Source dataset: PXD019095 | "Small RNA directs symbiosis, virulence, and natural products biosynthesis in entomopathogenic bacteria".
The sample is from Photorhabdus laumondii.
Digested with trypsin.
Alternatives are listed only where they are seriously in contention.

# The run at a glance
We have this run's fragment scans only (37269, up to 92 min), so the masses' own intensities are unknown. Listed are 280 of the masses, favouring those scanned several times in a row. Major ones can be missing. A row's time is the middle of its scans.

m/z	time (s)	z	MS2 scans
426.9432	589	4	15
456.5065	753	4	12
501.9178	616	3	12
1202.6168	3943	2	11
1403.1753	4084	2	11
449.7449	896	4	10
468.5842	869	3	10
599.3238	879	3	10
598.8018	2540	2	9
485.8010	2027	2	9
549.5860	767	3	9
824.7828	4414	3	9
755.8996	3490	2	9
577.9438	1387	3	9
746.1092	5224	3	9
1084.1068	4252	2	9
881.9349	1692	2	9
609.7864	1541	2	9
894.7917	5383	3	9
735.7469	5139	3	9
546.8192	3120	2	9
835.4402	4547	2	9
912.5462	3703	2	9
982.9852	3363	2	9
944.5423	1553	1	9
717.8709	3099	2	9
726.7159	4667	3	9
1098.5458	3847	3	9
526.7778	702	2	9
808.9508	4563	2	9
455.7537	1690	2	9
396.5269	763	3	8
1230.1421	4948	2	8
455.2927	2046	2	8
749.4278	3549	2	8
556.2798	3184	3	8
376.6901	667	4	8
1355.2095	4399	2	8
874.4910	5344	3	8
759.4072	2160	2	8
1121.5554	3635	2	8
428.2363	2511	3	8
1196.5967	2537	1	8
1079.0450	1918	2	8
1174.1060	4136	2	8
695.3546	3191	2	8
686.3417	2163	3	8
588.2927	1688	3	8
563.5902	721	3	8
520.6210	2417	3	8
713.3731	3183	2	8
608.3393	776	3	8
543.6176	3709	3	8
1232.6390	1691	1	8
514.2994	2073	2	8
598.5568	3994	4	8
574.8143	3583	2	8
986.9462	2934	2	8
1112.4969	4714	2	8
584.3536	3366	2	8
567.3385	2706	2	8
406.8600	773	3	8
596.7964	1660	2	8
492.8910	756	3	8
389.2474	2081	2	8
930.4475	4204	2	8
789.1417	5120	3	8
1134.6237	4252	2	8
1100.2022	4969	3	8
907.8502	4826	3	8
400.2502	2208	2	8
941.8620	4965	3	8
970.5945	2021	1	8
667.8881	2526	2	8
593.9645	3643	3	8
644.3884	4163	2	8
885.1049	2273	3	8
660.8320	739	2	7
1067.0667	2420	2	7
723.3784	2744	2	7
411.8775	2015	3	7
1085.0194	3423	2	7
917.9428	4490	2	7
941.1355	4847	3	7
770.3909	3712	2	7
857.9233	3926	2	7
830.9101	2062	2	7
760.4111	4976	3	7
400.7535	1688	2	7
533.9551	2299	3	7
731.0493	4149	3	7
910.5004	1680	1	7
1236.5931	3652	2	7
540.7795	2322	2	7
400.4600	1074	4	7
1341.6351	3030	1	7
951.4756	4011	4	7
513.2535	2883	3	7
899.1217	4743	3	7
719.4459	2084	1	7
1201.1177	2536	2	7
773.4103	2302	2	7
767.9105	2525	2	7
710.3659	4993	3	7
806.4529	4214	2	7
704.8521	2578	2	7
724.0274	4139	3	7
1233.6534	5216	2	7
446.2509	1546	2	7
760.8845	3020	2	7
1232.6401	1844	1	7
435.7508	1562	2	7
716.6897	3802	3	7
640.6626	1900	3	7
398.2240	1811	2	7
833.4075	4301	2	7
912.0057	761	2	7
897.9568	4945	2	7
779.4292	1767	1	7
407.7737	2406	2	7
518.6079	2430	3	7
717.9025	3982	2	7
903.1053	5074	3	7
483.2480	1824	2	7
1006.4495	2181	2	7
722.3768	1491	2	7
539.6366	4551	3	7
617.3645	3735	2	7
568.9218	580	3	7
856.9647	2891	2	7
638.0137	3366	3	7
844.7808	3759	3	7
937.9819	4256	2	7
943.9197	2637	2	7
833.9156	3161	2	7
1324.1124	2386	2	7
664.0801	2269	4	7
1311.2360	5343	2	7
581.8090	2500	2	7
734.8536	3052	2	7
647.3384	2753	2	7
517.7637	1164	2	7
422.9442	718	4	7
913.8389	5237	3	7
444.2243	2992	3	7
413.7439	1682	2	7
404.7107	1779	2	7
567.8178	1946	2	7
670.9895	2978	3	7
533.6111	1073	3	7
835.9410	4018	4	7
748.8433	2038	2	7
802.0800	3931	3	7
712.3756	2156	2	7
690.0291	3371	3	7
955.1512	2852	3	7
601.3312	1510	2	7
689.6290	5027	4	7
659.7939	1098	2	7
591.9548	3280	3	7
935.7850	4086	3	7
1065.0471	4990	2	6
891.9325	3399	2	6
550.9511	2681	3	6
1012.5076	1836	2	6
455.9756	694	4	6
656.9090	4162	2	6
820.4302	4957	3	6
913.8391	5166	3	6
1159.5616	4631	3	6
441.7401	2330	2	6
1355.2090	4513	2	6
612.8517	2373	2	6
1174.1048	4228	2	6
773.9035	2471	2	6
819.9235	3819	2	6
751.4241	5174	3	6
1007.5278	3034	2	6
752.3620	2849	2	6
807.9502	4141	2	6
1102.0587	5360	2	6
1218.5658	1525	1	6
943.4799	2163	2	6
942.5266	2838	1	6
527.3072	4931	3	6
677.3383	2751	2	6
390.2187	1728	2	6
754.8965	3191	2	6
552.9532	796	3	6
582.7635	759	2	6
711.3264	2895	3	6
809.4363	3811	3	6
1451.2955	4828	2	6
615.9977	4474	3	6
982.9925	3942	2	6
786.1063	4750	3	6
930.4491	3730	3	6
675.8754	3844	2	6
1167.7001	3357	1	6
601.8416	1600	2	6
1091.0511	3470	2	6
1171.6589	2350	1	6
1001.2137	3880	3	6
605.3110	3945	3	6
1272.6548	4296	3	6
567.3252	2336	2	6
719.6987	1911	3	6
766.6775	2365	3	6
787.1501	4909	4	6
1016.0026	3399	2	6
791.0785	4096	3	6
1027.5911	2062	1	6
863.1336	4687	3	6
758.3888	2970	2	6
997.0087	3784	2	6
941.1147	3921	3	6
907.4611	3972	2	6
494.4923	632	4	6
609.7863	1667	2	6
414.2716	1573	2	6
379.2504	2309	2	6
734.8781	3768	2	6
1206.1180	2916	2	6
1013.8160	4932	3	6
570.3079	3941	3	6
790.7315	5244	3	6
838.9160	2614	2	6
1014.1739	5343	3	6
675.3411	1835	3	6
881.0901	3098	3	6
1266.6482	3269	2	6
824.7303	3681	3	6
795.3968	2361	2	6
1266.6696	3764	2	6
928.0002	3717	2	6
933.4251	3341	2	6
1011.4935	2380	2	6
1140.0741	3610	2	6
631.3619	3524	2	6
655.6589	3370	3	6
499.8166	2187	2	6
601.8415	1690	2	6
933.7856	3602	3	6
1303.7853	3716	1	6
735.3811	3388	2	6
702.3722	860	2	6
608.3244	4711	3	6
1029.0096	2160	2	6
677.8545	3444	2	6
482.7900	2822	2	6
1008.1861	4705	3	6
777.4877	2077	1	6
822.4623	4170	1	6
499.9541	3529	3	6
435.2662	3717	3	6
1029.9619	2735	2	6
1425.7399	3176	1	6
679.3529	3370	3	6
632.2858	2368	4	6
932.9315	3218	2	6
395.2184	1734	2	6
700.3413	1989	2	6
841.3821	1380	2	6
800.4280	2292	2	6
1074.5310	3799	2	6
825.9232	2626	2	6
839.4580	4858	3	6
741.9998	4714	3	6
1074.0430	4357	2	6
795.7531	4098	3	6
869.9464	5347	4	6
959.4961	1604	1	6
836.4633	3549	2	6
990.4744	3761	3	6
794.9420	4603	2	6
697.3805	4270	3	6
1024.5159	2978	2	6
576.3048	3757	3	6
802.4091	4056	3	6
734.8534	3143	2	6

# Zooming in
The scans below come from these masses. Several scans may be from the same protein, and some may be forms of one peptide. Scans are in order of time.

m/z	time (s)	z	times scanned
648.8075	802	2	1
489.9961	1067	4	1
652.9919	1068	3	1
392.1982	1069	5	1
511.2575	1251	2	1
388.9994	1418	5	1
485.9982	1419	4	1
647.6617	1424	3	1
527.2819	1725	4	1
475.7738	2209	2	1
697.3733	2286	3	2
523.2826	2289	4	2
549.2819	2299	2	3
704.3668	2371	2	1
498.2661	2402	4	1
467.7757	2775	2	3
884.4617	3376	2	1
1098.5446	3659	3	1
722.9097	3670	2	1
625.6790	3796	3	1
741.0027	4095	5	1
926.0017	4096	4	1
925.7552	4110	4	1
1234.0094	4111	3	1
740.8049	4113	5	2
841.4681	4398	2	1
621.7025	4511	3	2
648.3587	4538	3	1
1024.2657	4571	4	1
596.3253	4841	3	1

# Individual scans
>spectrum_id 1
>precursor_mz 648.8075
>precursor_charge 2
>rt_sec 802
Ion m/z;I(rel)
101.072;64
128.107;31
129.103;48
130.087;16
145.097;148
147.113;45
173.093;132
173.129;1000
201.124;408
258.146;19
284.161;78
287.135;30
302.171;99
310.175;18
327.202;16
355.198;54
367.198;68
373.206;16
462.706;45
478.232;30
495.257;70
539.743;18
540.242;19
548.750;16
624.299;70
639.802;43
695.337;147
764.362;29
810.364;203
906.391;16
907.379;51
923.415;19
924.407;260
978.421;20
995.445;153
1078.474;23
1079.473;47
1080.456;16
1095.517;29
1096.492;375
Best hit: unassigned
Some peaks fit a peptide that may have been co-isolated: TVTANNAEQGYK, charge 2, m/z 648.31; its peaks: 147.11 y1 | 201.12 b2 | 302.17 b3 | 310.18 y2 | 367.20 y3 | 373.21 b4 | 495.26 y4 | 624.30 y5 | 695.34 y6 | 923.42 y8 | 1095.52 y10

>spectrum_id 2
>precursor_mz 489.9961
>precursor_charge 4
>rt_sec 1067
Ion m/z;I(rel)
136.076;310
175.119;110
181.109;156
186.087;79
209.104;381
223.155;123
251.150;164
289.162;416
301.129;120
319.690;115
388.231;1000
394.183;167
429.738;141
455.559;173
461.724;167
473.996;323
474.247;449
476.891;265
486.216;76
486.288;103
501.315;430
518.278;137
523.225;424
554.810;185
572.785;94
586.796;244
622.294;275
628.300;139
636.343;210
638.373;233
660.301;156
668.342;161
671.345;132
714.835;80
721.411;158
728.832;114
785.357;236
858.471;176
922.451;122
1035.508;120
Best hit: HAGQEVYHIHM[Oxidation]HLVGGR
Posterior probability: 0.99
Ion assignments: 136.08 immonium Y | 175.12 y1 | 181.11 a2 | 186.09 internal-GQ | 209.10 b2 | 223.16 internal-HI-CO | 251.15 internal-HI | 289.16 y3 | 301.13 internal-YH | 319.69 y6++ | 388.23 y4 | 394.18 b4 | 474.00 prec-CH4SO++++ | 474.25 prec-CH4SO++++ iso1 | 486.29 y9-CH4SO++ | 501.32 y5 | 518.28 y9++ | 523.23 b5 | 622.29 b6 | 636.34 y11-CH4SO++ | 638.37 y6 | 660.30 b11++ | 668.34 y11++ | 721.41 y7-CH4SO | 728.83 b12++ | 785.36 b7 | 858.47 y8-CH4SO | 1035.51 b9

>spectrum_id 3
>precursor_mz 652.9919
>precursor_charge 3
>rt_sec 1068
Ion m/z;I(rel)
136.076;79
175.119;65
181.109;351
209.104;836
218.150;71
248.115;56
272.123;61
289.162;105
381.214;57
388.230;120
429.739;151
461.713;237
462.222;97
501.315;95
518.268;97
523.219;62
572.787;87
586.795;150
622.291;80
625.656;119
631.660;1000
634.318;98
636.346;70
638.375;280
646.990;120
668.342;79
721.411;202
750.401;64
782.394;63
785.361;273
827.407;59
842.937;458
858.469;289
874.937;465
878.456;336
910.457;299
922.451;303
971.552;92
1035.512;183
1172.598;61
Same neutral mass as scan 2, in a different charge state and at about the same time. The peaks in common include that scan's b7, b9, y1, y3, y4, y5, y6 and y11++.
Best hit: HAGQEVYHIHM[Oxidation]HLVGGR
Posterior probability: 0.99
Ion assignments: 136.08 immonium Y | 175.12 y1 | 181.11 a2 | 209.10 b2 | 248.12 b3-H2O | 289.16 y3 | 388.23 y4 | 461.71 b8++ | 462.22 b8++ iso1 | 501.32 y5 | 622.29 b6 | 631.66 prec-CH4SO+++ | 636.35 y11-CH4SO++ | 638.38 y6 | 646.99 prec-H2O+++ | 668.34 y11++ | 721.41 y7-CH4SO | 750.40 y13-CH4SO++ | 782.39 y13++ | 785.36 b7 | 842.94 y15-CH4SO++ | 858.47 y8-CH4SO | 874.94 y15++ | 878.46 y16-CH4SO++ | 910.46 y16++ | 971.55 y9-CH4SO | 1035.51 b9

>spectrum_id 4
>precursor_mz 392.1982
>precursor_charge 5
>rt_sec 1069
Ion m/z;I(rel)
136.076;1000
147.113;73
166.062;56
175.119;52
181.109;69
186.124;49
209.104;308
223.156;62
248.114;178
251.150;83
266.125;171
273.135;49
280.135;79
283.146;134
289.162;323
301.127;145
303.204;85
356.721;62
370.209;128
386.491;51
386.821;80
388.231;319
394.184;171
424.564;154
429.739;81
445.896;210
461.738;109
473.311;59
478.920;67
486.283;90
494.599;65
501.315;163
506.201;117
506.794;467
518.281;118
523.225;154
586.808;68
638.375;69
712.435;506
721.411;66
The same neutral mass as scan 2, at another charge and at about the same time. Recurring here: scan 2's b4, b5, y1, y3, y4, y5, y6 and y9++.
Best hit: HAGQEVYHIHM[Oxidation]HLVGGR
Posterior probability: 0.99
Ion assignments: 136.08 immonium Y | 175.12 y1 | 181.11 a2 | 209.10 b2 | 223.16 internal-HI-CO | 248.11 b3-H2O | 251.15 internal-HI | 266.13 b3 | 273.14 internal-YH-CO | 289.16 y3 | 301.13 internal-YH | 388.23 y4 | 394.18 b4 | 429.74 y8-CH4SO++ | 445.90 y11+++ | 461.74 y8++ | 478.92 y12+++ | 486.28 y9-CH4SO++ | 501.32 y5 | 506.20 b5-NH3 | 518.28 y9++ | 523.23 b5 | 586.81 y10++ | 638.38 y6 | 721.41 y7-CH4SO

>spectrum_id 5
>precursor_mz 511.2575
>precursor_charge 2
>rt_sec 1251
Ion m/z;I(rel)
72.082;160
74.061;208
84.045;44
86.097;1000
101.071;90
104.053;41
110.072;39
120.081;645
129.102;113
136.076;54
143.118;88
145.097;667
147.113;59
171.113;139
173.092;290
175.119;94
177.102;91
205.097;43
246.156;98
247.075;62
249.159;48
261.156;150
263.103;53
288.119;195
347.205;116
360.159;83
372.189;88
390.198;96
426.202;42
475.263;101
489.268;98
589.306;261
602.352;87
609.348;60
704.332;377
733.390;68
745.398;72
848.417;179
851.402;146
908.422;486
Best hit: LGFDNQTAR
Posterior probability: 0.99
Ion assignments: 74.06 immonium T | 84.05 immonium Q-NH3 | 86.10 immonium L/I | 101.07 immonium Q | 120.08 immonium F | 143.12 a2 | 145.10 internal-TA-CO | 171.11 b2 | 173.09 internal-TA | 175.12 y1 | 177.10 internal-GF-CO | 205.10 internal-GF | 246.16 y2 | 263.10 internal-FD | 347.21 y3 | 426.20 y7++ | 475.26 y4 | 589.31 y5 | 704.33 y6 | 851.40 y7 | 908.42 y8

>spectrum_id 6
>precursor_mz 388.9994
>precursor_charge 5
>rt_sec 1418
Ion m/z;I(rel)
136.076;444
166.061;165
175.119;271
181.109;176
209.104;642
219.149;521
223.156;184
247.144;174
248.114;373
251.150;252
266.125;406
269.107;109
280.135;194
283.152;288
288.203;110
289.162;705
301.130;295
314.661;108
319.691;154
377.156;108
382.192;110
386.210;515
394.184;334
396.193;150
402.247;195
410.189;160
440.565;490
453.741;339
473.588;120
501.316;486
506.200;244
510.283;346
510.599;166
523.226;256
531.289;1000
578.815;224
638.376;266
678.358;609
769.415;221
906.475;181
Against scan 3, this peptide measures about 15.99 Da lighter. Recurring here: that scan's b2, y1, y3, y5 and y6.
Best hit: HAGQEVYHIHMHLVGGR
Posterior probability: 0.99
Ion assignments: 136.08 immonium Y | 175.12 y1 | 181.11 a2 | 209.10 b2 | 223.16 internal-HI-CO | 248.11 b3-H2O | 251.15 internal-HI | 266.13 b3 | 269.11 internal-HM | 289.16 y3 | 301.13 internal-YH | 319.69 y6++ | 377.16 b4-NH3 | 382.19 internal-IHM | 386.21 y10+++ | 394.18 b4 | 440.57 y11+++ | 453.74 y8++ | 473.59 y12+++ | 501.32 y5 | 506.20 b5-NH3 | 510.28 y9++ | 523.23 b5 | 578.82 y10++ | 638.38 y6 | 769.42 y7 | 906.48 y8

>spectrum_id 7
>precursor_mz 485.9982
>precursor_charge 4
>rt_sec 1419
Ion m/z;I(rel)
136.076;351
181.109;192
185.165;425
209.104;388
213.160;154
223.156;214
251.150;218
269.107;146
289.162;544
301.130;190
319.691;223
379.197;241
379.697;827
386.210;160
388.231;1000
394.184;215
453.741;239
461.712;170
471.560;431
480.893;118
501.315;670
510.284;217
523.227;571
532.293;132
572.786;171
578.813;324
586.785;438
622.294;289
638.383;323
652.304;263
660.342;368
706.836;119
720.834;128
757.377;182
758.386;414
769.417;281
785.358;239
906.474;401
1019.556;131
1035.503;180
The same neutral mass as scan 6, at another charge and at about the same time. Recurring here: that scan's y5, y6++, y7, y8, y8++, y9++, y10++ and y10+++.
Best hit: HAGQEVYHIHMHLVGGR
Posterior probability: 0.99
Ion assignments: 136.08 immonium Y | 181.11 a2 | 185.17 internal-LV-CO | 209.10 b2 | 213.16 internal-LV | 223.16 internal-HI-CO | 251.15 internal-HI | 269.11 internal-HM | 289.16 y3 | 301.13 internal-YH | 319.69 y6++ | 386.21 y10+++ | 388.23 y4 | 394.18 b4 | 453.74 y8++ | 461.71 b8++ | 480.89 b12+++ | 501.32 y5 | 510.28 y9++ | 523.23 b5 | 578.81 y10++ | 586.79 b10++ | 622.29 b6 | 652.30 b11++ | 660.34 y11++ | 720.83 b12++ | 769.42 y7 | 785.36 b7 | 906.47 y8 | 1019.56 y9 | 1035.50 b9

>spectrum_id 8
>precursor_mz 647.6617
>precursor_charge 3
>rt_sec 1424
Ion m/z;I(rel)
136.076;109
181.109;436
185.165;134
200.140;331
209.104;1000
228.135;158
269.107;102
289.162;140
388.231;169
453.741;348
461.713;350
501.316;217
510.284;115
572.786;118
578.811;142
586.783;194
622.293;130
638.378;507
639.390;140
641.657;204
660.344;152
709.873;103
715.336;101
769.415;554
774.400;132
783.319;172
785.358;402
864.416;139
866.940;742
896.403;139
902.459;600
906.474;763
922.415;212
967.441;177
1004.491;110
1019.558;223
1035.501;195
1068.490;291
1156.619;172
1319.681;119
Same neutral mass as scan 7, in a different charge state and at about the same time. Shared peaks include scan 7's y5, y7, y8, y8++, y9, y9++, y10++ and y11++.
Best hit: HAGQEVYHIHMHLVGGR
Posterior probability: 0.99
Ion assignments: 136.08 immonium Y | 181.11 a2 | 209.10 b2 | 269.11 internal-HM | 289.16 y3 | 388.23 y4 | 453.74 y8++ | 461.71 b8++ | 501.32 y5 | 510.28 y9++ | 578.81 y10++ | 586.78 b10++ | 622.29 b6 | 638.38 y6 | 639.39 y6 iso1 | 641.66 prec-H2O+++ | 660.34 y11++ | 709.87 y12++ | 769.42 y7 | 774.40 y13++ | 785.36 b7 | 866.94 y15++ | 902.46 y16++ | 906.47 y8 | 922.42 b8 | 1019.56 y9 | 1035.50 b9 | 1156.62 y10 | 1319.68 y11

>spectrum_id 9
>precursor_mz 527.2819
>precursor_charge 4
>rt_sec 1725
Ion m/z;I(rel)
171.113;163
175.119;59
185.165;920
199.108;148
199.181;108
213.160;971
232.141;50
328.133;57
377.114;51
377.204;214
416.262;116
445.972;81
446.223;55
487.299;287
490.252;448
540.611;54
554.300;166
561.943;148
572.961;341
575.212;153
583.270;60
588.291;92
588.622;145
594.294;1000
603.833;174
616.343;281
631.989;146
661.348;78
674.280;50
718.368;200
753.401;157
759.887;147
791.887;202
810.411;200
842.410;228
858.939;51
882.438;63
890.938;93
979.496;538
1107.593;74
Best hit: VLIPTM[Oxidation]NDVKPEHEAALGR
Posterior probability: 0.99
Ion assignments: 171.11 internal-LG | 175.12 y1 | 185.17 a2 | 199.11 internal-PT | 213.16 b2 | 232.14 y2 | 377.11 internal-M[Oxidation]ND | 377.20 y7++ | 416.26 y4 | 445.97 y16++++ | 446.22 y16++++ iso1 | 487.30 y5 | 490.25 y9++ | 540.61 b14+++ | 554.30 y10++ | 561.94 y15+++ | 575.21 internal-PTM[Oxidation]ND | 594.29 y16+++ | 603.83 y11++ | 616.34 y6 | 631.99 y17+++ | 661.35 y12++ | 674.28 internal-PTM[Oxidation]NDV | 718.37 y13++ | 753.40 y7 | 759.89 y14-CH4SO++ | 791.89 y14++ | 810.41 b14++ | 842.41 y15++ | 858.94 y16-CH4SO++ | 882.44 y8 | 890.94 y16++ | 979.50 y9 | 1107.59 y10

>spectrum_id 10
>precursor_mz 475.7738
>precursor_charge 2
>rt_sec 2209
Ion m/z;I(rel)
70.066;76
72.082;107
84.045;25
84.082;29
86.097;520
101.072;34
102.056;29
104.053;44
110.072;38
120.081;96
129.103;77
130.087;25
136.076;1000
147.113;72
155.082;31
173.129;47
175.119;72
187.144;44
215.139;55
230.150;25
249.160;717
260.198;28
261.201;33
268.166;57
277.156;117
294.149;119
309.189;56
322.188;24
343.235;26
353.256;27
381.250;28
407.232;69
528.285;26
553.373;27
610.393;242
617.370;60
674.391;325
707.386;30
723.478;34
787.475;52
Best hit: YLGPLLM[Oxidation]K
Posterior probability: 0.99
Ion assignments: 70.07 immonium P | 84.08 immonium K-NH3 | 86.10 immonium L/I | 104.05 immonium M | 129.10 y1-H2O | 130.09 y1-NH3 | 136.08 immonium Y | 147.11 y1 | 155.08 internal-GP | 230.15 y2-CH4SO | 249.16 a2 | 268.17 internal-LGP | 277.16 b2 | 294.15 y2 | 309.19 y5++ | 343.24 y3-CH4SO | 381.25 internal-LGPL | 407.23 y3 | 553.37 y5-CH4SO | 610.39 y6-CH4SO | 617.37 y5 | 674.39 y6 | 723.48 y7-CH4SO | 787.48 y7

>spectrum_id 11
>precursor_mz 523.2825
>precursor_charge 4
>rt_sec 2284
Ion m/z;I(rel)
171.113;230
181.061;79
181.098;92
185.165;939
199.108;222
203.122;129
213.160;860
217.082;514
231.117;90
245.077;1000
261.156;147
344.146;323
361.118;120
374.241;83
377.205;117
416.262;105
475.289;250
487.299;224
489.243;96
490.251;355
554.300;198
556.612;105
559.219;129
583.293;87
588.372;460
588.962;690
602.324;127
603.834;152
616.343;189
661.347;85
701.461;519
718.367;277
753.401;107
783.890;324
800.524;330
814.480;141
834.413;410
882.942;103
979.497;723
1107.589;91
Against scan 9, this peptide measures about 16.00 Da lighter. Recurring here: that scan's y7++, y9, y9++, y10, y10++, y11++, y12++ and y13++. Shifted by that mass, divided by the ion's charge: scan 9's y14++ to 783.89, y15++ to 834.41, y15+++ to 556.61, y16++ to 882.94, y16+++ to 588.96.
Best hit: VLIPTMNDVKPEHEAALGR
Posterior probability: 0.99
Ion assignments: 171.11 internal-LG | 181.10 internal-PT-H2O | 185.17 a2 | 199.11 internal-PT | 213.16 b2 | 361.12 internal-MND | 377.21 y7++ | 416.26 y4 | 487.30 y5 | 490.25 y9++ | 554.30 y10++ | 556.61 y15+++ | 559.22 internal-PTMND | 588.96 y16+++ | 603.83 y11++ | 616.34 y6 | 661.35 y12++ | 718.37 y13++ | 753.40 y7 | 783.89 y14++ | 834.41 y15++ | 882.94 y16++ | 979.50 y9 | 1107.59 y10

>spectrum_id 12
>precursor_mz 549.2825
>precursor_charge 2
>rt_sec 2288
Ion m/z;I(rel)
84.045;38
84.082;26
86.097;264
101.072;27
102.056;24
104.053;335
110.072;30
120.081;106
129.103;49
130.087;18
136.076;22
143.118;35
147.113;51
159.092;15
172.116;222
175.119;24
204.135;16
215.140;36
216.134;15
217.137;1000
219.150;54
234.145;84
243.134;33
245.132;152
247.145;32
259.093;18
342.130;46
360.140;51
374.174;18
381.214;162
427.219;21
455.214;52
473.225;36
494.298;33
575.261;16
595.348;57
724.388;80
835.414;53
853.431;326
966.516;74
Best hit: MIEETIFSK
Posterior probability: 0.99
Ion assignments: 84.05 immonium E-H2O | 84.08 immonium K-NH3 | 86.10 immonium L/I | 102.06 immonium E | 104.05 immonium M | 120.08 immonium F | 129.10 y1-H2O | 130.09 y1-NH3 | 147.11 y1 | 215.14 internal-TI | 216.13 y2-H2O | 217.14 a2 | 234.15 y2 | 243.13 internal-IE | 245.13 b2 | 259.09 internal-EE | 342.13 internal-EET-H2O | 360.14 internal-EET | 374.17 b3 | 381.21 y3 | 427.22 y7++ | 473.23 internal-IEET | 494.30 y4 | 595.35 y5 | 724.39 y6 | 835.41 y7-H2O | 853.43 y7 | 966.52 y8

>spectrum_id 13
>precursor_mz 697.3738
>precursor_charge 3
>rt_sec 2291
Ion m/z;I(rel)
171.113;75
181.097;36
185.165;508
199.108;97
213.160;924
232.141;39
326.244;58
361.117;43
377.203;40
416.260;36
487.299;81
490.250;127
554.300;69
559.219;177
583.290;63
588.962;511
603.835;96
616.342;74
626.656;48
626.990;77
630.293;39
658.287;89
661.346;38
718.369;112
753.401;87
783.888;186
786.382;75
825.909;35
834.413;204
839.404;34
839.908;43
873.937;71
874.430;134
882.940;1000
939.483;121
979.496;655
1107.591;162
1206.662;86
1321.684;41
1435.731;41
The same neutral mass as scan 11, at another charge and at about the same time. Shared peaks include that scan's y10++, y11++, y12++, y13++, y14++, y15++, y16++ and y16+++.
Best hit: VLIPTMNDVKPEHEAALGR
Posterior probability: 0.99
Ion assignments: 171.11 internal-LG | 181.10 internal-PT-H2O | 185.17 a2 | 199.11 internal-PT | 213.16 b2 | 232.14 y2 | 326.24 b3 | 361.12 internal-MND | 377.20 y7++ | 416.26 y4 | 487.30 y5 | 490.25 y9++ | 554.30 y10++ | 559.22 internal-PTMND | 588.96 y16+++ | 603.84 y11++ | 616.34 y6 | 626.66 y17+++ | 626.99 y17+++ iso1 | 658.29 internal-PTMNDV | 661.35 y12++ | 718.37 y13++ | 753.40 y7 | 783.89 y14++ | 834.41 y15++ | 873.94 y16-H2O++ | 874.43 y16-NH3++ | 882.94 y16++ | 939.48 y17++ | 979.50 y9 | 1107.59 y10 | 1206.66 y11 | 1321.68 y12 | 1435.73 y13

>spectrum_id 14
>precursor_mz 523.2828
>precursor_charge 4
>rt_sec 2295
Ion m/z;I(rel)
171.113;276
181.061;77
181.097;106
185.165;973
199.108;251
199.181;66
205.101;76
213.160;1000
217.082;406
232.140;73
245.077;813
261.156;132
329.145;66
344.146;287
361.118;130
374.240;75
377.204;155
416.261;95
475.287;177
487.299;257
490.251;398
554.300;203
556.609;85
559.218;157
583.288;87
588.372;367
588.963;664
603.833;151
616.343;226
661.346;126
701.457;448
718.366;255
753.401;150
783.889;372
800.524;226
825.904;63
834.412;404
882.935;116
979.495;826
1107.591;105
The same precursor as scan 11 and at about the same time. Shared peaks include scan 11's y11++, y12++, y13++, y14++, y15++, y15+++, y16++ and y16+++.
Best hit: VLIPTMNDVKPEHEAALGR
Posterior probability: 0.99
Ion assignments: 171.11 internal-LG | 181.10 internal-PT-H2O | 185.17 a2 | 199.11 internal-PT | 213.16 b2 | 232.14 y2 | 329.15 internal-NDV | 361.12 internal-MND | 377.20 y7++ | 416.26 y4 | 487.30 y5 | 490.25 y9++ | 554.30 y10++ | 556.61 y15+++ | 559.22 internal-PTMND | 588.96 y16+++ | 603.83 y11++ | 616.34 y6 | 661.35 y12++ | 718.37 y13++ | 753.40 y7 | 783.89 y14++ | 825.90 y15-NH3++ | 834.41 y15++ | 882.94 y16++ | 979.50 y9 | 1107.59 y10

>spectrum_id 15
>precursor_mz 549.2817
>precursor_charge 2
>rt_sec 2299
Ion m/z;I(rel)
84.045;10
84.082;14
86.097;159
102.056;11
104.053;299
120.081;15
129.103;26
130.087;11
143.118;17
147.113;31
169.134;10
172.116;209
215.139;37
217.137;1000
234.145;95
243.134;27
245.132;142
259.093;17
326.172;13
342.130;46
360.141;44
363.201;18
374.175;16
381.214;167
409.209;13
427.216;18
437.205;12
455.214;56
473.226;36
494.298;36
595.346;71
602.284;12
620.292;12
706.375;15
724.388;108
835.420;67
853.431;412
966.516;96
The same precursor as scan 12 and at about the same time. The peaks in common include that scan's y2, y3, y4, y5, y6, y7, y7++ and y8.
Best hit: MIEETIFSK
Posterior probability: 0.99
Ion assignments: 84.05 immonium E-H2O | 84.08 immonium K-NH3 | 86.10 immonium L/I | 102.06 immonium E | 104.05 immonium M | 120.08 immonium F | 129.10 y1-H2O | 130.09 y1-NH3 | 147.11 y1 | 215.14 internal-TI | 217.14 a2 | 234.15 y2 | 243.13 internal-IE | 245.13 b2 | 259.09 internal-EE | 342.13 internal-EET-H2O | 360.14 internal-EET | 363.20 y3-H2O | 374.18 b3 | 381.21 y3 | 427.22 y7++ | 473.23 internal-IEET | 494.30 y4 | 595.35 y5 | 706.38 y6-H2O | 724.39 y6 | 835.42 y7-H2O | 853.43 y7 | 966.52 y8

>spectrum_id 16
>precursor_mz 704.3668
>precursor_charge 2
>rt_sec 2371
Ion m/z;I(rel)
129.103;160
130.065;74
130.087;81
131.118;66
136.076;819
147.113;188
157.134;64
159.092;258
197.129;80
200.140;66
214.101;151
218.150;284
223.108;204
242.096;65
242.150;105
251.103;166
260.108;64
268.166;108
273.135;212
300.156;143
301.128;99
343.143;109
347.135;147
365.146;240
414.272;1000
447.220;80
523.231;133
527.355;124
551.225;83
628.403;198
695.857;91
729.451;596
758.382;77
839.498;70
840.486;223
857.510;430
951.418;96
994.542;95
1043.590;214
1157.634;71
Best hit: YSNWQTTLPVAK
Posterior probability: 0.99
Ion assignments: 129.10 y1-H2O | 130.09 y1-NH3 | 136.08 immonium Y | 147.11 y1 | 159.09 immonium W | 197.13 internal-PV | 200.14 y2-H2O | 218.15 y2 | 223.11 a2 | 251.10 b2 | 268.17 internal-PVA | 273.14 internal-NW-CO | 301.13 internal-NW | 347.14 b3-H2O | 365.15 b3 | 414.27 y4 | 523.23 a4 | 527.36 y5 | 551.23 b4 | 628.40 y6 | 695.86 prec-NH3++ | 729.45 y7 | 839.50 y8-H2O | 840.49 y8-NH3 | 857.51 y8 | 1043.59 y9 | 1157.63 y10

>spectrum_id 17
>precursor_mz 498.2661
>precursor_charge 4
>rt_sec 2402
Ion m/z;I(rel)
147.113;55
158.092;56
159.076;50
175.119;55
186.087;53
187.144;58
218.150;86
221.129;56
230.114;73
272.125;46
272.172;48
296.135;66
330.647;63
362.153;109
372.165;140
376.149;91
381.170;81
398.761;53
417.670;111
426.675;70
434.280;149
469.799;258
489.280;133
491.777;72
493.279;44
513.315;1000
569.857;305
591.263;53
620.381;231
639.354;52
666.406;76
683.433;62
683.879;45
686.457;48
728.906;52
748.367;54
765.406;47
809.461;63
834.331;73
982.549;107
Best hit: HTHGTGC[Carbamidomethyl]TLSAALAALRPR
Posterior probability: 0.99
Ion assignments: 158.09 y1-NH3 | 159.08 internal-GT | 175.12 y1 | 230.11 internal-SAA | 272.17 y2 | 296.14 b6++ | 376.15 b7++ | 398.76 y7++ | 417.67 b8-H2O++ | 426.68 b8++ | 434.28 y8++ | 469.80 y9++ | 513.32 y10++ | 569.86 y11++ | 591.26 b6 | 620.38 y12++ | 666.41 y6-NH3 | 683.43 y6 | 728.91 y14++ | 834.33 b8-H2O

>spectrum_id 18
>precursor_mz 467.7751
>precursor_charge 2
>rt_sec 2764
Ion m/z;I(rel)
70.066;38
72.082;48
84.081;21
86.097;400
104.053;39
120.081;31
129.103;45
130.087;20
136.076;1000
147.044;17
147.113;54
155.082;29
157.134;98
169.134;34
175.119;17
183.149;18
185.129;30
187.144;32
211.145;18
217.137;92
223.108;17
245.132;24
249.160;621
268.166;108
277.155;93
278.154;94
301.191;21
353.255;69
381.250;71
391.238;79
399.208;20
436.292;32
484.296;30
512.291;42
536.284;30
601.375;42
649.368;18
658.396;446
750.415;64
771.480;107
Relative to scan 10, this peptide measures about 16.00 Da lighter. Recurring here: scan 10's b2 and y1. Moved by the same mass, divided by the ion's charge: scan 10's y2 to 278.15, y3 to 391.24, y5 to 601.38, y5++ to 301.19, y6 to 658.40.
Best hit: YLGPLLMK
Posterior probability: 0.99
Ion assignments: 70.07 immonium P | 84.08 immonium K-NH3 | 86.10 immonium L/I | 104.05 immonium M | 129.10 y1-H2O | 130.09 y1-NH3 | 136.08 immonium Y | 147.11 y1 | 155.08 internal-GP | 183.15 internal-PL-CO | 211.15 internal-PL | 217.14 internal-LM-CO | 245.13 internal-LM | 249.16 a2 | 268.17 internal-LGP | 277.16 b2 | 278.15 y2 | 301.19 y5++ | 381.25 internal-LGPL | 391.24 y3 | 601.38 y5 | 658.40 y6 | 771.48 y7

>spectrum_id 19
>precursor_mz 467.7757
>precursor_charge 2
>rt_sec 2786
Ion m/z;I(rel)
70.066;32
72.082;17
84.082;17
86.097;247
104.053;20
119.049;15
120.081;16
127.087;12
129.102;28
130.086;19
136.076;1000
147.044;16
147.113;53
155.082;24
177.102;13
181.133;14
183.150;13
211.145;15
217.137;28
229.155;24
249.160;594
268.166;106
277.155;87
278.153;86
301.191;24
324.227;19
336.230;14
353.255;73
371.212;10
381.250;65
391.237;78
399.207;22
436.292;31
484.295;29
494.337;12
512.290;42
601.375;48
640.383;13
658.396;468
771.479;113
The same precursor as scan 18 and at about the same time. Recurring here: that scan's b2, y1, y2, y3, y5, y5++, y6 and y7.
Best hit: YLGPLLMK
Posterior probability: 0.99
Ion assignments: 70.07 immonium P | 84.08 immonium K-NH3 | 86.10 immonium L/I | 104.05 immonium M | 127.09 internal-GP-CO | 129.10 y1-H2O | 130.09 y1-NH3 | 136.08 immonium Y | 147.11 y1 | 155.08 internal-GP | 183.15 internal-PL-CO | 211.15 internal-PL | 249.16 a2 | 268.17 internal-LGP | 277.16 b2 | 278.15 y2 | 301.19 y5++ | 324.23 internal-PLL | 381.25 internal-LGPL | 391.24 y3 | 601.38 y5 | 658.40 y6 | 771.48 y7

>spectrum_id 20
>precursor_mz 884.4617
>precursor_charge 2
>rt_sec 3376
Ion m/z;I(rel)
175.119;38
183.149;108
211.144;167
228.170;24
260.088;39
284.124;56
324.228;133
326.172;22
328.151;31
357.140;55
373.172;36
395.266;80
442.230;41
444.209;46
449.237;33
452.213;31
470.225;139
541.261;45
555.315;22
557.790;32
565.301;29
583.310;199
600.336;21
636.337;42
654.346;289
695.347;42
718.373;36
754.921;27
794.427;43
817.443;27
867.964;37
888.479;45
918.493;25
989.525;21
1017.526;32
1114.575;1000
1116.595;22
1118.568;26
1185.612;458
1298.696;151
Best hit: SGDPLLAPEAVSEVVER
Posterior probability: 0.99
Ion assignments: 175.12 y1 | 183.15 internal-PL-CO | 211.14 internal-PL | 260.09 b3 | 324.23 internal-PLL | 326.17 internal-DPL | 357.14 b4 | 395.27 internal-PLLA | 442.23 a5 | 452.21 b5-H2O | 470.23 b5 | 555.32 a6 | 557.79 y10++ | 565.30 b6-H2O | 583.31 b6 | 636.34 b7-H2O | 654.35 b7 | 718.37 y6 | 754.92 y14++ | 817.44 y7 | 888.48 y8 | 1017.53 y9 | 1114.58 y10 | 1185.61 y11 | 1298.70 y12

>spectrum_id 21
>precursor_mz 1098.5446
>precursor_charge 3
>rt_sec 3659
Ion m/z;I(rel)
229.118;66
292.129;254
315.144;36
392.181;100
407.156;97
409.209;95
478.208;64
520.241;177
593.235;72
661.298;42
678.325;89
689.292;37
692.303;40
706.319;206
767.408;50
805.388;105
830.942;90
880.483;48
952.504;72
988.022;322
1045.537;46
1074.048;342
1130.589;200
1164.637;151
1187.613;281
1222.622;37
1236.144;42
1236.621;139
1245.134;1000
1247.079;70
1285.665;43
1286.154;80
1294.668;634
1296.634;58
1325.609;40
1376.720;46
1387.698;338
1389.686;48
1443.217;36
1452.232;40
Best hit: no peptide assigned

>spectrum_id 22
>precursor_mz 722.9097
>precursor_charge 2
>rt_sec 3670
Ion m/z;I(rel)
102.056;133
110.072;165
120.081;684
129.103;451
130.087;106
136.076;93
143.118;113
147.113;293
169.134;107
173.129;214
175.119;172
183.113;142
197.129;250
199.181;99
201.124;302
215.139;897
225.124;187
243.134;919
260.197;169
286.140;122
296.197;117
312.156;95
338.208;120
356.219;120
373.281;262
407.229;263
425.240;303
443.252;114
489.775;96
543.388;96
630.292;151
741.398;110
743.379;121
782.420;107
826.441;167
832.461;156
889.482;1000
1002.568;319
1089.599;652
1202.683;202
Best hit: ELLSLGC[Carbamidomethyl]EAVLLK
Posterior probability: 0.99
Ion assignments: 102.06 a1 | 129.10 y1-H2O | 130.09 y1-NH3 | 147.11 y1 | 173.13 internal-LS-CO | 183.11 internal-LS-H2O | 201.12 internal-LS | 215.14 a2 | 225.12 b2-H2O | 243.13 b2 | 260.20 y2 | 338.21 b3-H2O | 356.22 b3 | 373.28 y3 | 425.24 b4-H2O | 443.25 b4 | 543.39 y5 | 832.46 y7 | 889.48 y8 | 1002.57 y9 | 1089.60 y10 | 1202.68 y11

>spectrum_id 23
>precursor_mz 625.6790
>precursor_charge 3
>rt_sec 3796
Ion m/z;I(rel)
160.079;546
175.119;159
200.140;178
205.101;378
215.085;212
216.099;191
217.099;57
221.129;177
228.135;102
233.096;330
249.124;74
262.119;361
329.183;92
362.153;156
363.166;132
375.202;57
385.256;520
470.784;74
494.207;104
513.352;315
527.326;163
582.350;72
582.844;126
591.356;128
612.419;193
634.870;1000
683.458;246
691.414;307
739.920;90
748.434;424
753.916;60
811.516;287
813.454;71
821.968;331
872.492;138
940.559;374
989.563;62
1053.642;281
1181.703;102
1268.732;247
Best hit: MTFNISQLEQAVKPLR
Posterior probability: 0.99
Ion assignments: 175.12 y1 | 200.14 internal-NI-CO | 205.10 a2 | 215.09 b2-H2O | 216.10 internal-SQ | 217.10 internal-SQ iso1 | 221.13 internal-TF-CO | 228.14 internal-NI | 233.10 b2 | 249.12 internal-TF | 262.12 internal-FN | 329.18 internal-ISQ | 362.15 b3-H2O | 363.17 internal-TFN | 375.20 internal-FNI | 385.26 y3 | 470.78 y8++ | 494.21 b4 | 513.35 y4 | 527.33 y9++ | 582.35 y10-H2O++ | 582.84 y10-NH3++ | 591.36 y10++ | 612.42 y5 | 634.87 y11++ | 683.46 y6 | 691.41 y12++ | 739.92 y13-NH3++ | 748.43 y13++ | 811.52 y7 | 813.45 y14-NH3++ | 821.97 y14++ | 872.49 y15++ | 940.56 y8 | 1053.64 y9 | 1181.70 y10 | 1268.73 y11

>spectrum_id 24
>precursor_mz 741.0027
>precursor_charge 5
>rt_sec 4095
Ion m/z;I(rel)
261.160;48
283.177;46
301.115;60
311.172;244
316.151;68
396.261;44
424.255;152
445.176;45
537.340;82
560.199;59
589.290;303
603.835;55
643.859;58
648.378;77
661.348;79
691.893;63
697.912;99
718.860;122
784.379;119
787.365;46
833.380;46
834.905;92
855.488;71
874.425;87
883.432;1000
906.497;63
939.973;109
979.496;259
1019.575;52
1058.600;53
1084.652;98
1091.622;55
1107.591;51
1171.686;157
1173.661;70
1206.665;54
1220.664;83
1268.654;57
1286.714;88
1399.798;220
Best hit: DISPQAPTHILIIPNVLIPTMN[Deamidated]DVKPEHEAALGR
Posterior probability: 0.40
Ion assignments: 311.17 internal-PNV | 316.15 b3 | 424.26 internal-IPNV | 445.18 internal-PTMN[Deamidated] | 537.34 internal-PNVLI | 560.20 internal-PTMN[Deamidated]D | 589.29 y16+++ | 603.84 y11++ | 643.86 b12++ | 661.35 y12++ | 691.89 b13-NH3++ | 718.86 y13++ | 784.38 y14++ | 834.91 y15++ | 855.49 b16++ | 874.43 y16-H2O++ | 883.43 y16++ | 939.97 y17++ | 979.50 y9 | 1107.59 y10 | 1206.67 y11 | 1286.71 b12 | 1399.80 b13

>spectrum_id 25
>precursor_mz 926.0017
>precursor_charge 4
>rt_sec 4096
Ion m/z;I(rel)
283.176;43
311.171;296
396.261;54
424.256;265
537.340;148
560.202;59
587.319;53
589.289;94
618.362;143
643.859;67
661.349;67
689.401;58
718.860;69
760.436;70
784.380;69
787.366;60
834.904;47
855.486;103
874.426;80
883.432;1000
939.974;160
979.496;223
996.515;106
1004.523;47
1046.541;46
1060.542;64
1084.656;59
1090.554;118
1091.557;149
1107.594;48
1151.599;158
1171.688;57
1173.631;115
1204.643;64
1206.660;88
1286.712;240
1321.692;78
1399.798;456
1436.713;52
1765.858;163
Against scan 14, this peptide measures about 1610.88 Da heavier. Shared peaks include scan 14's y9, y10 and y12++.
Best hit: DISPQAPTHILIIPNVLIPTMN[Deamidated]DVKPEHEAALGR
Posterior probability: 0.90
Ion assignments: 311.17 internal-PNV | 424.26 internal-IPNV | 537.34 internal-PNVLI | 560.20 internal-PTMN[Deamidated]D | 587.32 b11++ | 589.29 y16+++ | 643.86 b12++ | 661.35 y12++ | 718.86 y13++ | 784.38 y14++ | 834.90 y15++ | 855.49 b16++ | 874.43 y16-H2O++ | 883.43 y16++ | 939.97 y17++ | 979.50 y9 | 996.52 y18++ | 1060.54 b10 | 1107.59 y10 | 1151.60 y21++ | 1173.63 b11 | 1206.66 y11 | 1286.71 b12 | 1321.69 y12 | 1399.80 b13 | 1436.71 y13 | 1765.86 y16

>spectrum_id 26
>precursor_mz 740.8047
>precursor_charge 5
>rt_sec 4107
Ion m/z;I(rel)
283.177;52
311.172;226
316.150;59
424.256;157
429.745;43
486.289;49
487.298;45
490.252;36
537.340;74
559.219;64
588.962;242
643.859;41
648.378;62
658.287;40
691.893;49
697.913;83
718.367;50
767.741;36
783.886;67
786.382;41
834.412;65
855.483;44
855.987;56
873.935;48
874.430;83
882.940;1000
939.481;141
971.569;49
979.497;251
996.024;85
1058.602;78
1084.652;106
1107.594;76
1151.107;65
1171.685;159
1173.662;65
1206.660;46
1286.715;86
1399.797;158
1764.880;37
Against scan 25, this peptide measures about 0.99 Da lighter. Shared peaks include scan 25's b12, b12++, b13, b16++, y9, y10 and y11. Shifted by that mass, divided by the ion's charge: scan 25's y13++ to 718.37, y14++ to 783.89, y15++ to 834.41, y16 to 1764.88, y16++ to 882.94.
Best hit: DISPQAPTHILIIPNVLIPTMNDVKPEHEAALGR
Posterior probability: 0.90
Ion assignments: 311.17 internal-PNV | 316.15 b3 | 424.26 internal-IPNV | 487.30 y5 | 490.25 y9++ | 537.34 internal-PNVLI | 559.22 internal-PTMND | 588.96 y16+++ | 643.86 b12++ | 658.29 internal-PTMNDV | 691.89 b13-NH3++ | 718.37 y13++ | 767.74 y21+++ | 783.89 y14++ | 834.41 y15++ | 855.48 b16++ | 855.99 b16++ iso1 | 873.94 y16-H2O++ | 874.43 y16-NH3++ | 882.94 y16++ | 939.48 y17++ | 979.50 y9 | 996.02 y18++ | 1107.59 y10 | 1151.11 y21++ | 1206.66 y11 | 1286.72 b12 | 1399.80 b13 | 1764.88 y16

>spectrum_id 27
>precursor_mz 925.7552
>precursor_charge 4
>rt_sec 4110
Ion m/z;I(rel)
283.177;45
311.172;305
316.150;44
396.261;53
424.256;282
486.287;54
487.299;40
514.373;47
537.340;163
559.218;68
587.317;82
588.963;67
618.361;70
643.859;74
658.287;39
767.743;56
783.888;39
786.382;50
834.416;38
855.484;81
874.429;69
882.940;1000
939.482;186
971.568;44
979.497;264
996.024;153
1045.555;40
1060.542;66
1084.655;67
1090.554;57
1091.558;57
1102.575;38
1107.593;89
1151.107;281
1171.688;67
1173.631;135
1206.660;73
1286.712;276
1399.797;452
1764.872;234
The same neutral mass as scan 26, in a different charge state and at about the same time. Shared peaks include that scan's y15++, y16, y16++, y16+++, y17++, y18++, y21++ and y21+++.
Best hit: DISPQAPTHILIIPNVLIPTMNDVKPEHEAALGR
Posterior probability: 0.90
Ion assignments: 311.17 internal-PNV | 316.15 b3 | 424.26 internal-IPNV | 487.30 y5 | 537.34 internal-PNVLI | 559.22 internal-PTMND | 587.32 b11++ | 588.96 y16+++ | 643.86 b12++ | 658.29 internal-PTMNDV | 767.74 y21+++ | 783.89 y14++ | 834.42 y15++ | 855.48 b16++ | 874.43 y16-NH3++ | 882.94 y16++ | 939.48 y17++ | 979.50 y9 | 996.02 y18++ | 1045.56 y19++ | 1060.54 b10 | 1102.58 y20++ | 1107.59 y10 | 1151.11 y21++ | 1173.63 b11 | 1206.66 y11 | 1286.71 b12 | 1399.80 b13 | 1764.87 y16

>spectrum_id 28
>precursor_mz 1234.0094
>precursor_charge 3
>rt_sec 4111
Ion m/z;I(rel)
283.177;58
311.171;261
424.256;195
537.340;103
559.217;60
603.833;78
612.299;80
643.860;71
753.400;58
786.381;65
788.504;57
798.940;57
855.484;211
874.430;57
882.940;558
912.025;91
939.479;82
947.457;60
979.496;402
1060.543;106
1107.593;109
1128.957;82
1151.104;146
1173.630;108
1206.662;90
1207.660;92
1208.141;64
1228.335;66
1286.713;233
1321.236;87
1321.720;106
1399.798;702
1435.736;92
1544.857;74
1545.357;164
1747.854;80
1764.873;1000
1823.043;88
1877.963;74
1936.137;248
The same neutral mass as scan 27, in a different charge state and at about the same time. The peaks in common include that scan's b16++, y9, y10, y11, y16, y16++, y17++ and y21++.
Best hit: DISPQAPTHILIIPNVLIPTMNDVKPEHEAALGR
Posterior probability: 0.90
Ion assignments: 311.17 internal-PNV | 424.26 internal-IPNV | 537.34 internal-PNVLI | 559.22 internal-PTMND | 603.83 y11++ | 612.30 b6 | 643.86 b12++ | 753.40 y7 | 855.48 b16++ | 874.43 y16-NH3++ | 882.94 y16++ | 912.03 b17++ | 939.48 y17++ | 947.46 b9 | 979.50 y9 | 1060.54 b10 | 1107.59 y10 | 1128.96 y31+++ | 1151.10 y21++ | 1173.63 b11 | 1206.66 y11 | 1207.66 y11 iso1 | 1228.34 prec-NH3+++ | 1286.71 b12 | 1399.80 b13 | 1435.74 y13 | 1544.86 y28++ | 1545.36 y28++ iso1 | 1747.85 y16-NH3 | 1764.87 y16 | 1823.04 b17 | 1877.96 y17 | 1936.14 b18

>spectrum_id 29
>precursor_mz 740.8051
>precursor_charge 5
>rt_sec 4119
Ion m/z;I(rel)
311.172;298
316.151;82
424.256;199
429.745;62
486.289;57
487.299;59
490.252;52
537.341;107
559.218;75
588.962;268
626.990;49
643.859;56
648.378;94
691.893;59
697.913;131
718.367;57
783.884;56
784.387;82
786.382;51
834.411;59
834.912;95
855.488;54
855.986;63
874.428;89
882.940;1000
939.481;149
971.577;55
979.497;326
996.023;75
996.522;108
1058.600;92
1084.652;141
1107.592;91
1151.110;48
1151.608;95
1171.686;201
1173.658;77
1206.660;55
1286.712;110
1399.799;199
Same precursor as scan 26 and at about the same time. The peaks in common include that scan's y13++, y14++, y15++, y16++, y16+++, y17++, y18++ and y21++.
Best hit: DISPQAPTHILIIPNVLIPTMNDVKPEHEAALGR
Posterior probability: 0.90
Ion assignments: 311.17 internal-PNV | 316.15 b3 | 424.26 internal-IPNV | 487.30 y5 | 490.25 y9++ | 537.34 internal-PNVLI | 559.22 internal-PTMND | 588.96 y16+++ | 643.86 b12++ | 691.89 b13-NH3++ | 718.37 y13++ | 783.88 y14++ | 784.39 y14++ iso1 | 834.41 y15++ | 834.91 y15++ iso1 | 855.49 b16++ | 855.99 b16++ iso1 | 874.43 y16-NH3++ | 882.94 y16++ | 939.48 y17++ | 979.50 y9 | 996.02 y18++ | 996.52 y18++ iso1 | 1107.59 y10 | 1151.11 y21++ | 1151.61 y21++ iso1 | 1206.66 y11 | 1286.71 b12 | 1399.80 b13

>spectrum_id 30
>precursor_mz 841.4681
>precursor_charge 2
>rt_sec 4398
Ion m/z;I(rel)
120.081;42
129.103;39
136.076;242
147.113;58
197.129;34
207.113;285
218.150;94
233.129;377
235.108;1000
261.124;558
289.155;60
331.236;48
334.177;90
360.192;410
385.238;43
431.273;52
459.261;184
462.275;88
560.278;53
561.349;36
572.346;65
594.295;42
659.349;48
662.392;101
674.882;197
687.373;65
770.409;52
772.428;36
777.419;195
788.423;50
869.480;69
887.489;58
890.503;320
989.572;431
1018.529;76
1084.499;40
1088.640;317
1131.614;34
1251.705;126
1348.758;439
Best hit: YAVPYVVLDTVMIAK
Posterior probability: 0.99
Ion assignments: 129.10 y1-H2O | 136.08 immonium Y | 147.11 y1 | 197.13 internal-VP | 207.11 a2 | 218.15 y2 | 233.13 internal-PY-CO | 235.11 b2 | 261.12 internal-PY | 331.24 y3 | 334.18 b3 | 360.19 internal-VPY | 459.26 internal-VPYV | 462.28 y4 | 561.35 y5 | 572.35 internal-PYVVL | 594.30 b5 | 662.39 y6 | 674.88 y12++ | 687.37 internal-PYVVLD | 777.42 y7 | 890.50 y8 | 989.57 y9 | 1088.64 y10 | 1251.71 y11 | 1348.76 y12

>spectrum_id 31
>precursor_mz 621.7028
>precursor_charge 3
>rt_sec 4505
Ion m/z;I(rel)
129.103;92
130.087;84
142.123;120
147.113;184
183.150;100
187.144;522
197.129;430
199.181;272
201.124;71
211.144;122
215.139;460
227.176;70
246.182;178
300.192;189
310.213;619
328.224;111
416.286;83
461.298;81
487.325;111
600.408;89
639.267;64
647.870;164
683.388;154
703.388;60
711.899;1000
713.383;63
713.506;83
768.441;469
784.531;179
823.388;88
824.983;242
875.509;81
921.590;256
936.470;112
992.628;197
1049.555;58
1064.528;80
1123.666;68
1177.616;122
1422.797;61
Best hit: ITLIGAGNMAHAIIAGLVK
Posterior probability: 0.99
Ion assignments: 129.10 y1-H2O | 130.09 y1-NH3 | 147.11 y1 | 187.14 a2 | 197.13 b2-H2O | 199.18 internal-LI-CO | 215.14 b2 | 227.18 internal-LI | 246.18 y2 | 310.21 b3-H2O | 328.22 b3 | 416.29 y4 | 461.30 y9++ | 487.33 y5 | 600.41 y6 | 647.87 y13++ | 683.39 y14++ | 703.39 y15-NH3++ | 711.90 y15++ | 768.44 y16++ | 784.53 y8 | 824.98 y17++ | 875.51 y18++ | 921.59 y9 | 992.63 y10 | 1123.67 y11 | 1422.80 y15

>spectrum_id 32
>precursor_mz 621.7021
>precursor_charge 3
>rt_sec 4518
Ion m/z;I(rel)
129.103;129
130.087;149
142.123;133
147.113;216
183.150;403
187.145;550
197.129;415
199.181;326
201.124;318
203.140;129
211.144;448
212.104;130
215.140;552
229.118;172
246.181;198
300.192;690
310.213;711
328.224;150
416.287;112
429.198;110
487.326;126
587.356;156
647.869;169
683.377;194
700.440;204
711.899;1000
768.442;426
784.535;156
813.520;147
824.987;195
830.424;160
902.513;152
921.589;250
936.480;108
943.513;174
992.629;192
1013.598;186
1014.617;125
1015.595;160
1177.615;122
Same precursor as scan 31 and at about the same time. The peaks in common include scan 31's y5, y8, y9, y10, y13++, y15++, y16++ and y17++.
Best hit: ITLIGAGNMAHAIIAGLVK
Posterior probability: 0.99
Ion assignments: 129.10 y1-H2O | 130.09 y1-NH3 | 147.11 y1 | 187.15 a2 | 197.13 b2-H2O | 215.14 b2 | 246.18 y2 | 310.21 b3-H2O | 328.22 b3 | 416.29 y4 | 487.33 y5 | 647.87 y13++ | 711.90 y15++ | 768.44 y16++ | 784.54 y8 | 824.99 y17++ | 921.59 y9 | 992.63 y10
Likely co-fragmented peptide: DIAEILIEGLR, charge 2, m/z 621.36; its peaks: 229.12 b2 | 429.20 b4 | 587.36 y5 | 700.44 y6 | 813.52 y7 | 1013.60 y9

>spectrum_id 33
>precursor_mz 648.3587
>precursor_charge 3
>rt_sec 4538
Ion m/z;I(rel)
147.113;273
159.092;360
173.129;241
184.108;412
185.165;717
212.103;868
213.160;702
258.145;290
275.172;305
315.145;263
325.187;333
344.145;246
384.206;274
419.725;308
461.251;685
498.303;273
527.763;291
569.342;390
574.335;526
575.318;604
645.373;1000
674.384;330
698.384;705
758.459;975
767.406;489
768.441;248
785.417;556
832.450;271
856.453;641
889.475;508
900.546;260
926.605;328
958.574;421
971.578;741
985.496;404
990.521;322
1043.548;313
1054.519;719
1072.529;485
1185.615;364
Best hit: RLDIAESAESLLALWQK
Posterior probability: 0.99
Ion assignments: 147.11 y1 | 159.09 immonium W | 184.11 b3-H2O++ | 258.15 y2-NH3 | 275.17 y2 | 315.15 internal-WQ | 384.21 b7-H2O++ | 419.73 b8-H2O++ | 461.25 y3 | 498.30 b4 | 527.76 b10-H2O++ | 569.34 b5 | 574.34 y4 | 645.37 y5 | 698.38 b6 | 758.46 y6 | 767.41 b7-H2O | 785.42 b7 | 856.45 b8 | 958.57 y8 | 985.50 b9 | 1054.52 b10-H2O | 1072.53 b10 | 1185.62 b11

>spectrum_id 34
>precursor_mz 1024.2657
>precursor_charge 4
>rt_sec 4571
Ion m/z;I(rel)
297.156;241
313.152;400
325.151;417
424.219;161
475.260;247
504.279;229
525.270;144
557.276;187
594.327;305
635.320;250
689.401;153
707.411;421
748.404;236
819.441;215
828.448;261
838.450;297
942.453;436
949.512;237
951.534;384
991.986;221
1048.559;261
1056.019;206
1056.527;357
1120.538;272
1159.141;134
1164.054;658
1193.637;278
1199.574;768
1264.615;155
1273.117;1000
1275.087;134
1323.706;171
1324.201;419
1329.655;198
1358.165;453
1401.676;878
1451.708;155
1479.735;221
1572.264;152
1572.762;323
Best hit: IMPNTPALIGQGVSGLFASEQVSQSDRDFTQALMNSVGK
Posterior probability: 0.99
Ion assignments: 313.15 internal-PNT | 504.28 y5 | 557.28 b5 | 594.33 internal-PNTPAL | 635.32 y6 | 748.40 y7 | 819.44 y8 | 838.45 b8 | 942.45 y17++ | 951.53 b9 | 991.99 y18++ | 1048.56 y10 | 1056.02 y19++ | 1056.53 y19++ iso1 | 1120.54 y20++ | 1164.05 y21++ | 1193.64 b12 | 1199.57 y22++ | 1273.12 y23++ | 1329.66 y24++ | 1358.17 y25++ | 1401.68 y26++ | 1479.74 y28++ | 1572.26 y30++ | 1572.76 y30++ iso1

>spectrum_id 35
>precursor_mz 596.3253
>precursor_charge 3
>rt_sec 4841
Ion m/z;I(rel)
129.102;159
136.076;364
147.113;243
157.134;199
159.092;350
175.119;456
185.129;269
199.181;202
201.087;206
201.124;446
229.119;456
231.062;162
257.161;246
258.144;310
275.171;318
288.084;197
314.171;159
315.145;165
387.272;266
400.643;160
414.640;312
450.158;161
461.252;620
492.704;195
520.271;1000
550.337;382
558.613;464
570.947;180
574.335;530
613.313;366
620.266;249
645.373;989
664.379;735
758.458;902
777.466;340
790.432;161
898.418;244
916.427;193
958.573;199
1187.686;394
Relative to scan 33, the neutral mass is about 156.10 Da lighter. The peaks in common include that scan's y1, y2, y3, y4, y5, y6 and y8. Shifted by that mass: scan 33's b10 to 916.43 (b9 here).
Best hit: LDIAESAESLLALWQK
Posterior probability: 0.99
Ion assignments: 129.10 y1-H2O | 147.11 y1 | 157.13 internal-IA-CO | 159.09 immonium W | 185.13 internal-IA | 201.09 internal-AE | 201.12 a2 | 229.12 b2 | 257.16 y2-H2O | 258.14 y2-NH3 | 275.17 y2 | 314.17 internal-IAE | 315.15 internal-WQ | 461.25 y3 | 574.34 y4 | 645.37 y5 | 758.46 y6 | 898.42 b9-H2O | 916.43 b9 | 958.57 y8

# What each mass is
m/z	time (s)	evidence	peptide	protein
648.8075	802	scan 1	unlabelled	-
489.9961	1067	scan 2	HAGQEVYHIHM[Oxidation]HLVGGR	hinT
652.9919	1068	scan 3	HAGQEVYHIHM[Oxidation]HLVGGR	hinT
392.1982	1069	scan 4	HAGQEVYHIHM[Oxidation]HLVGGR	hinT
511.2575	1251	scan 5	LGFDNQTAR	proC
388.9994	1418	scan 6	HAGQEVYHIHMHLVGGR	hinT
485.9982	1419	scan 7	HAGQEVYHIHMHLVGGR	hinT
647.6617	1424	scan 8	HAGQEVYHIHMHLVGGR	hinT
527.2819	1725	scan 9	VLIPTM[Oxidation]NDVKPEHEAALGR	hinT
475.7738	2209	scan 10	YLGPLLM[Oxidation]K	hinT
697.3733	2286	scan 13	VLIPTMNDVKPEHEAALGR	hinT
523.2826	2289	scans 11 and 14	VLIPTMNDVKPEHEAALGR	hinT
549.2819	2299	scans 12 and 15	MIEETIFSK	hinT
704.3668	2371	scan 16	YSNWQTTLPVAK	thiD
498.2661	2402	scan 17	HTHGTGC[Carbamidomethyl]TLSAALAALRPR	thiD
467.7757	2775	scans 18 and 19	YLGPLLMK	hinT
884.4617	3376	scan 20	SGDPLLAPEAVSEVVER	thiD
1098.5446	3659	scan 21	unlabelled	-
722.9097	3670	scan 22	ELLSLGC[Carbamidomethyl]EAVLLK	thiD
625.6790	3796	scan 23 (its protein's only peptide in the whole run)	MTFNISQLEQAVKPLR	tagO (rests on one peptide)
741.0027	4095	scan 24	DISPQAPTHILIIPNVLIPTMN[Deamidated]DVKPEHEAALGR (only a guess)	hinT, if the peptide is right
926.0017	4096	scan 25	DISPQAPTHILIIPNVLIPTMN[Deamidated]DVKPEHEAALGR	hinT
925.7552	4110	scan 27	DISPQAPTHILIIPNVLIPTMNDVKPEHEAALGR	hinT
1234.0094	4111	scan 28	DISPQAPTHILIIPNVLIPTMNDVKPEHEAALGR	hinT
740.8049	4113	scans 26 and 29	DISPQAPTHILIIPNVLIPTMNDVKPEHEAALGR	hinT
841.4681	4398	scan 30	YAVPYVVLDTVMIAK	thiD
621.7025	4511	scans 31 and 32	ITLIGAGNMAHAIIAGLVK	proC
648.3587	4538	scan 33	RLDIAESAESLLALWQK	murB
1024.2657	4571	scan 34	IMPNTPALIGQGVSGLFASEQVSQSDRDFTQALMNSVGK	proC
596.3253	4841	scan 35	LDIAESAESLLALWQK	murB

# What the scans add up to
- Scans 2, 3, 4, 6, 7, 8, 9, 10, 11, 12, 13, 14, 15, 18, 19, 25, 26, 27, 28 and 29: 5 peptides of Purine nucleoside phosphoramidase (hinT, A0A6L9JI19). These scans cover residues 1-9, 31-64 and 92-116 of its 118 residues. Scan 24 may belong here too.
- Scans 5, 31, 32 and 34: 3 peptides of Pyrroline-5-carboxylate reductase (proC, A0A6L9JQC9). These scans cover residues 6-24, 119-157 and 195-203 of its 273 residues.
- Scans 16, 17, 20, 22 and 30: 5 peptides of hydroxymethylpyrimidine kinase (thiD, A0A6L9JFL6). These scans cover residues 96-127, 163-175 and 206-236 of its 265 residues.
- Scans 33 and 35: 2 peptides of UDP-N-acetylenolpyruvoylglucosamine reductase (murB, Q7MYE5). These scans cover residues 18-34 of its 341 residues.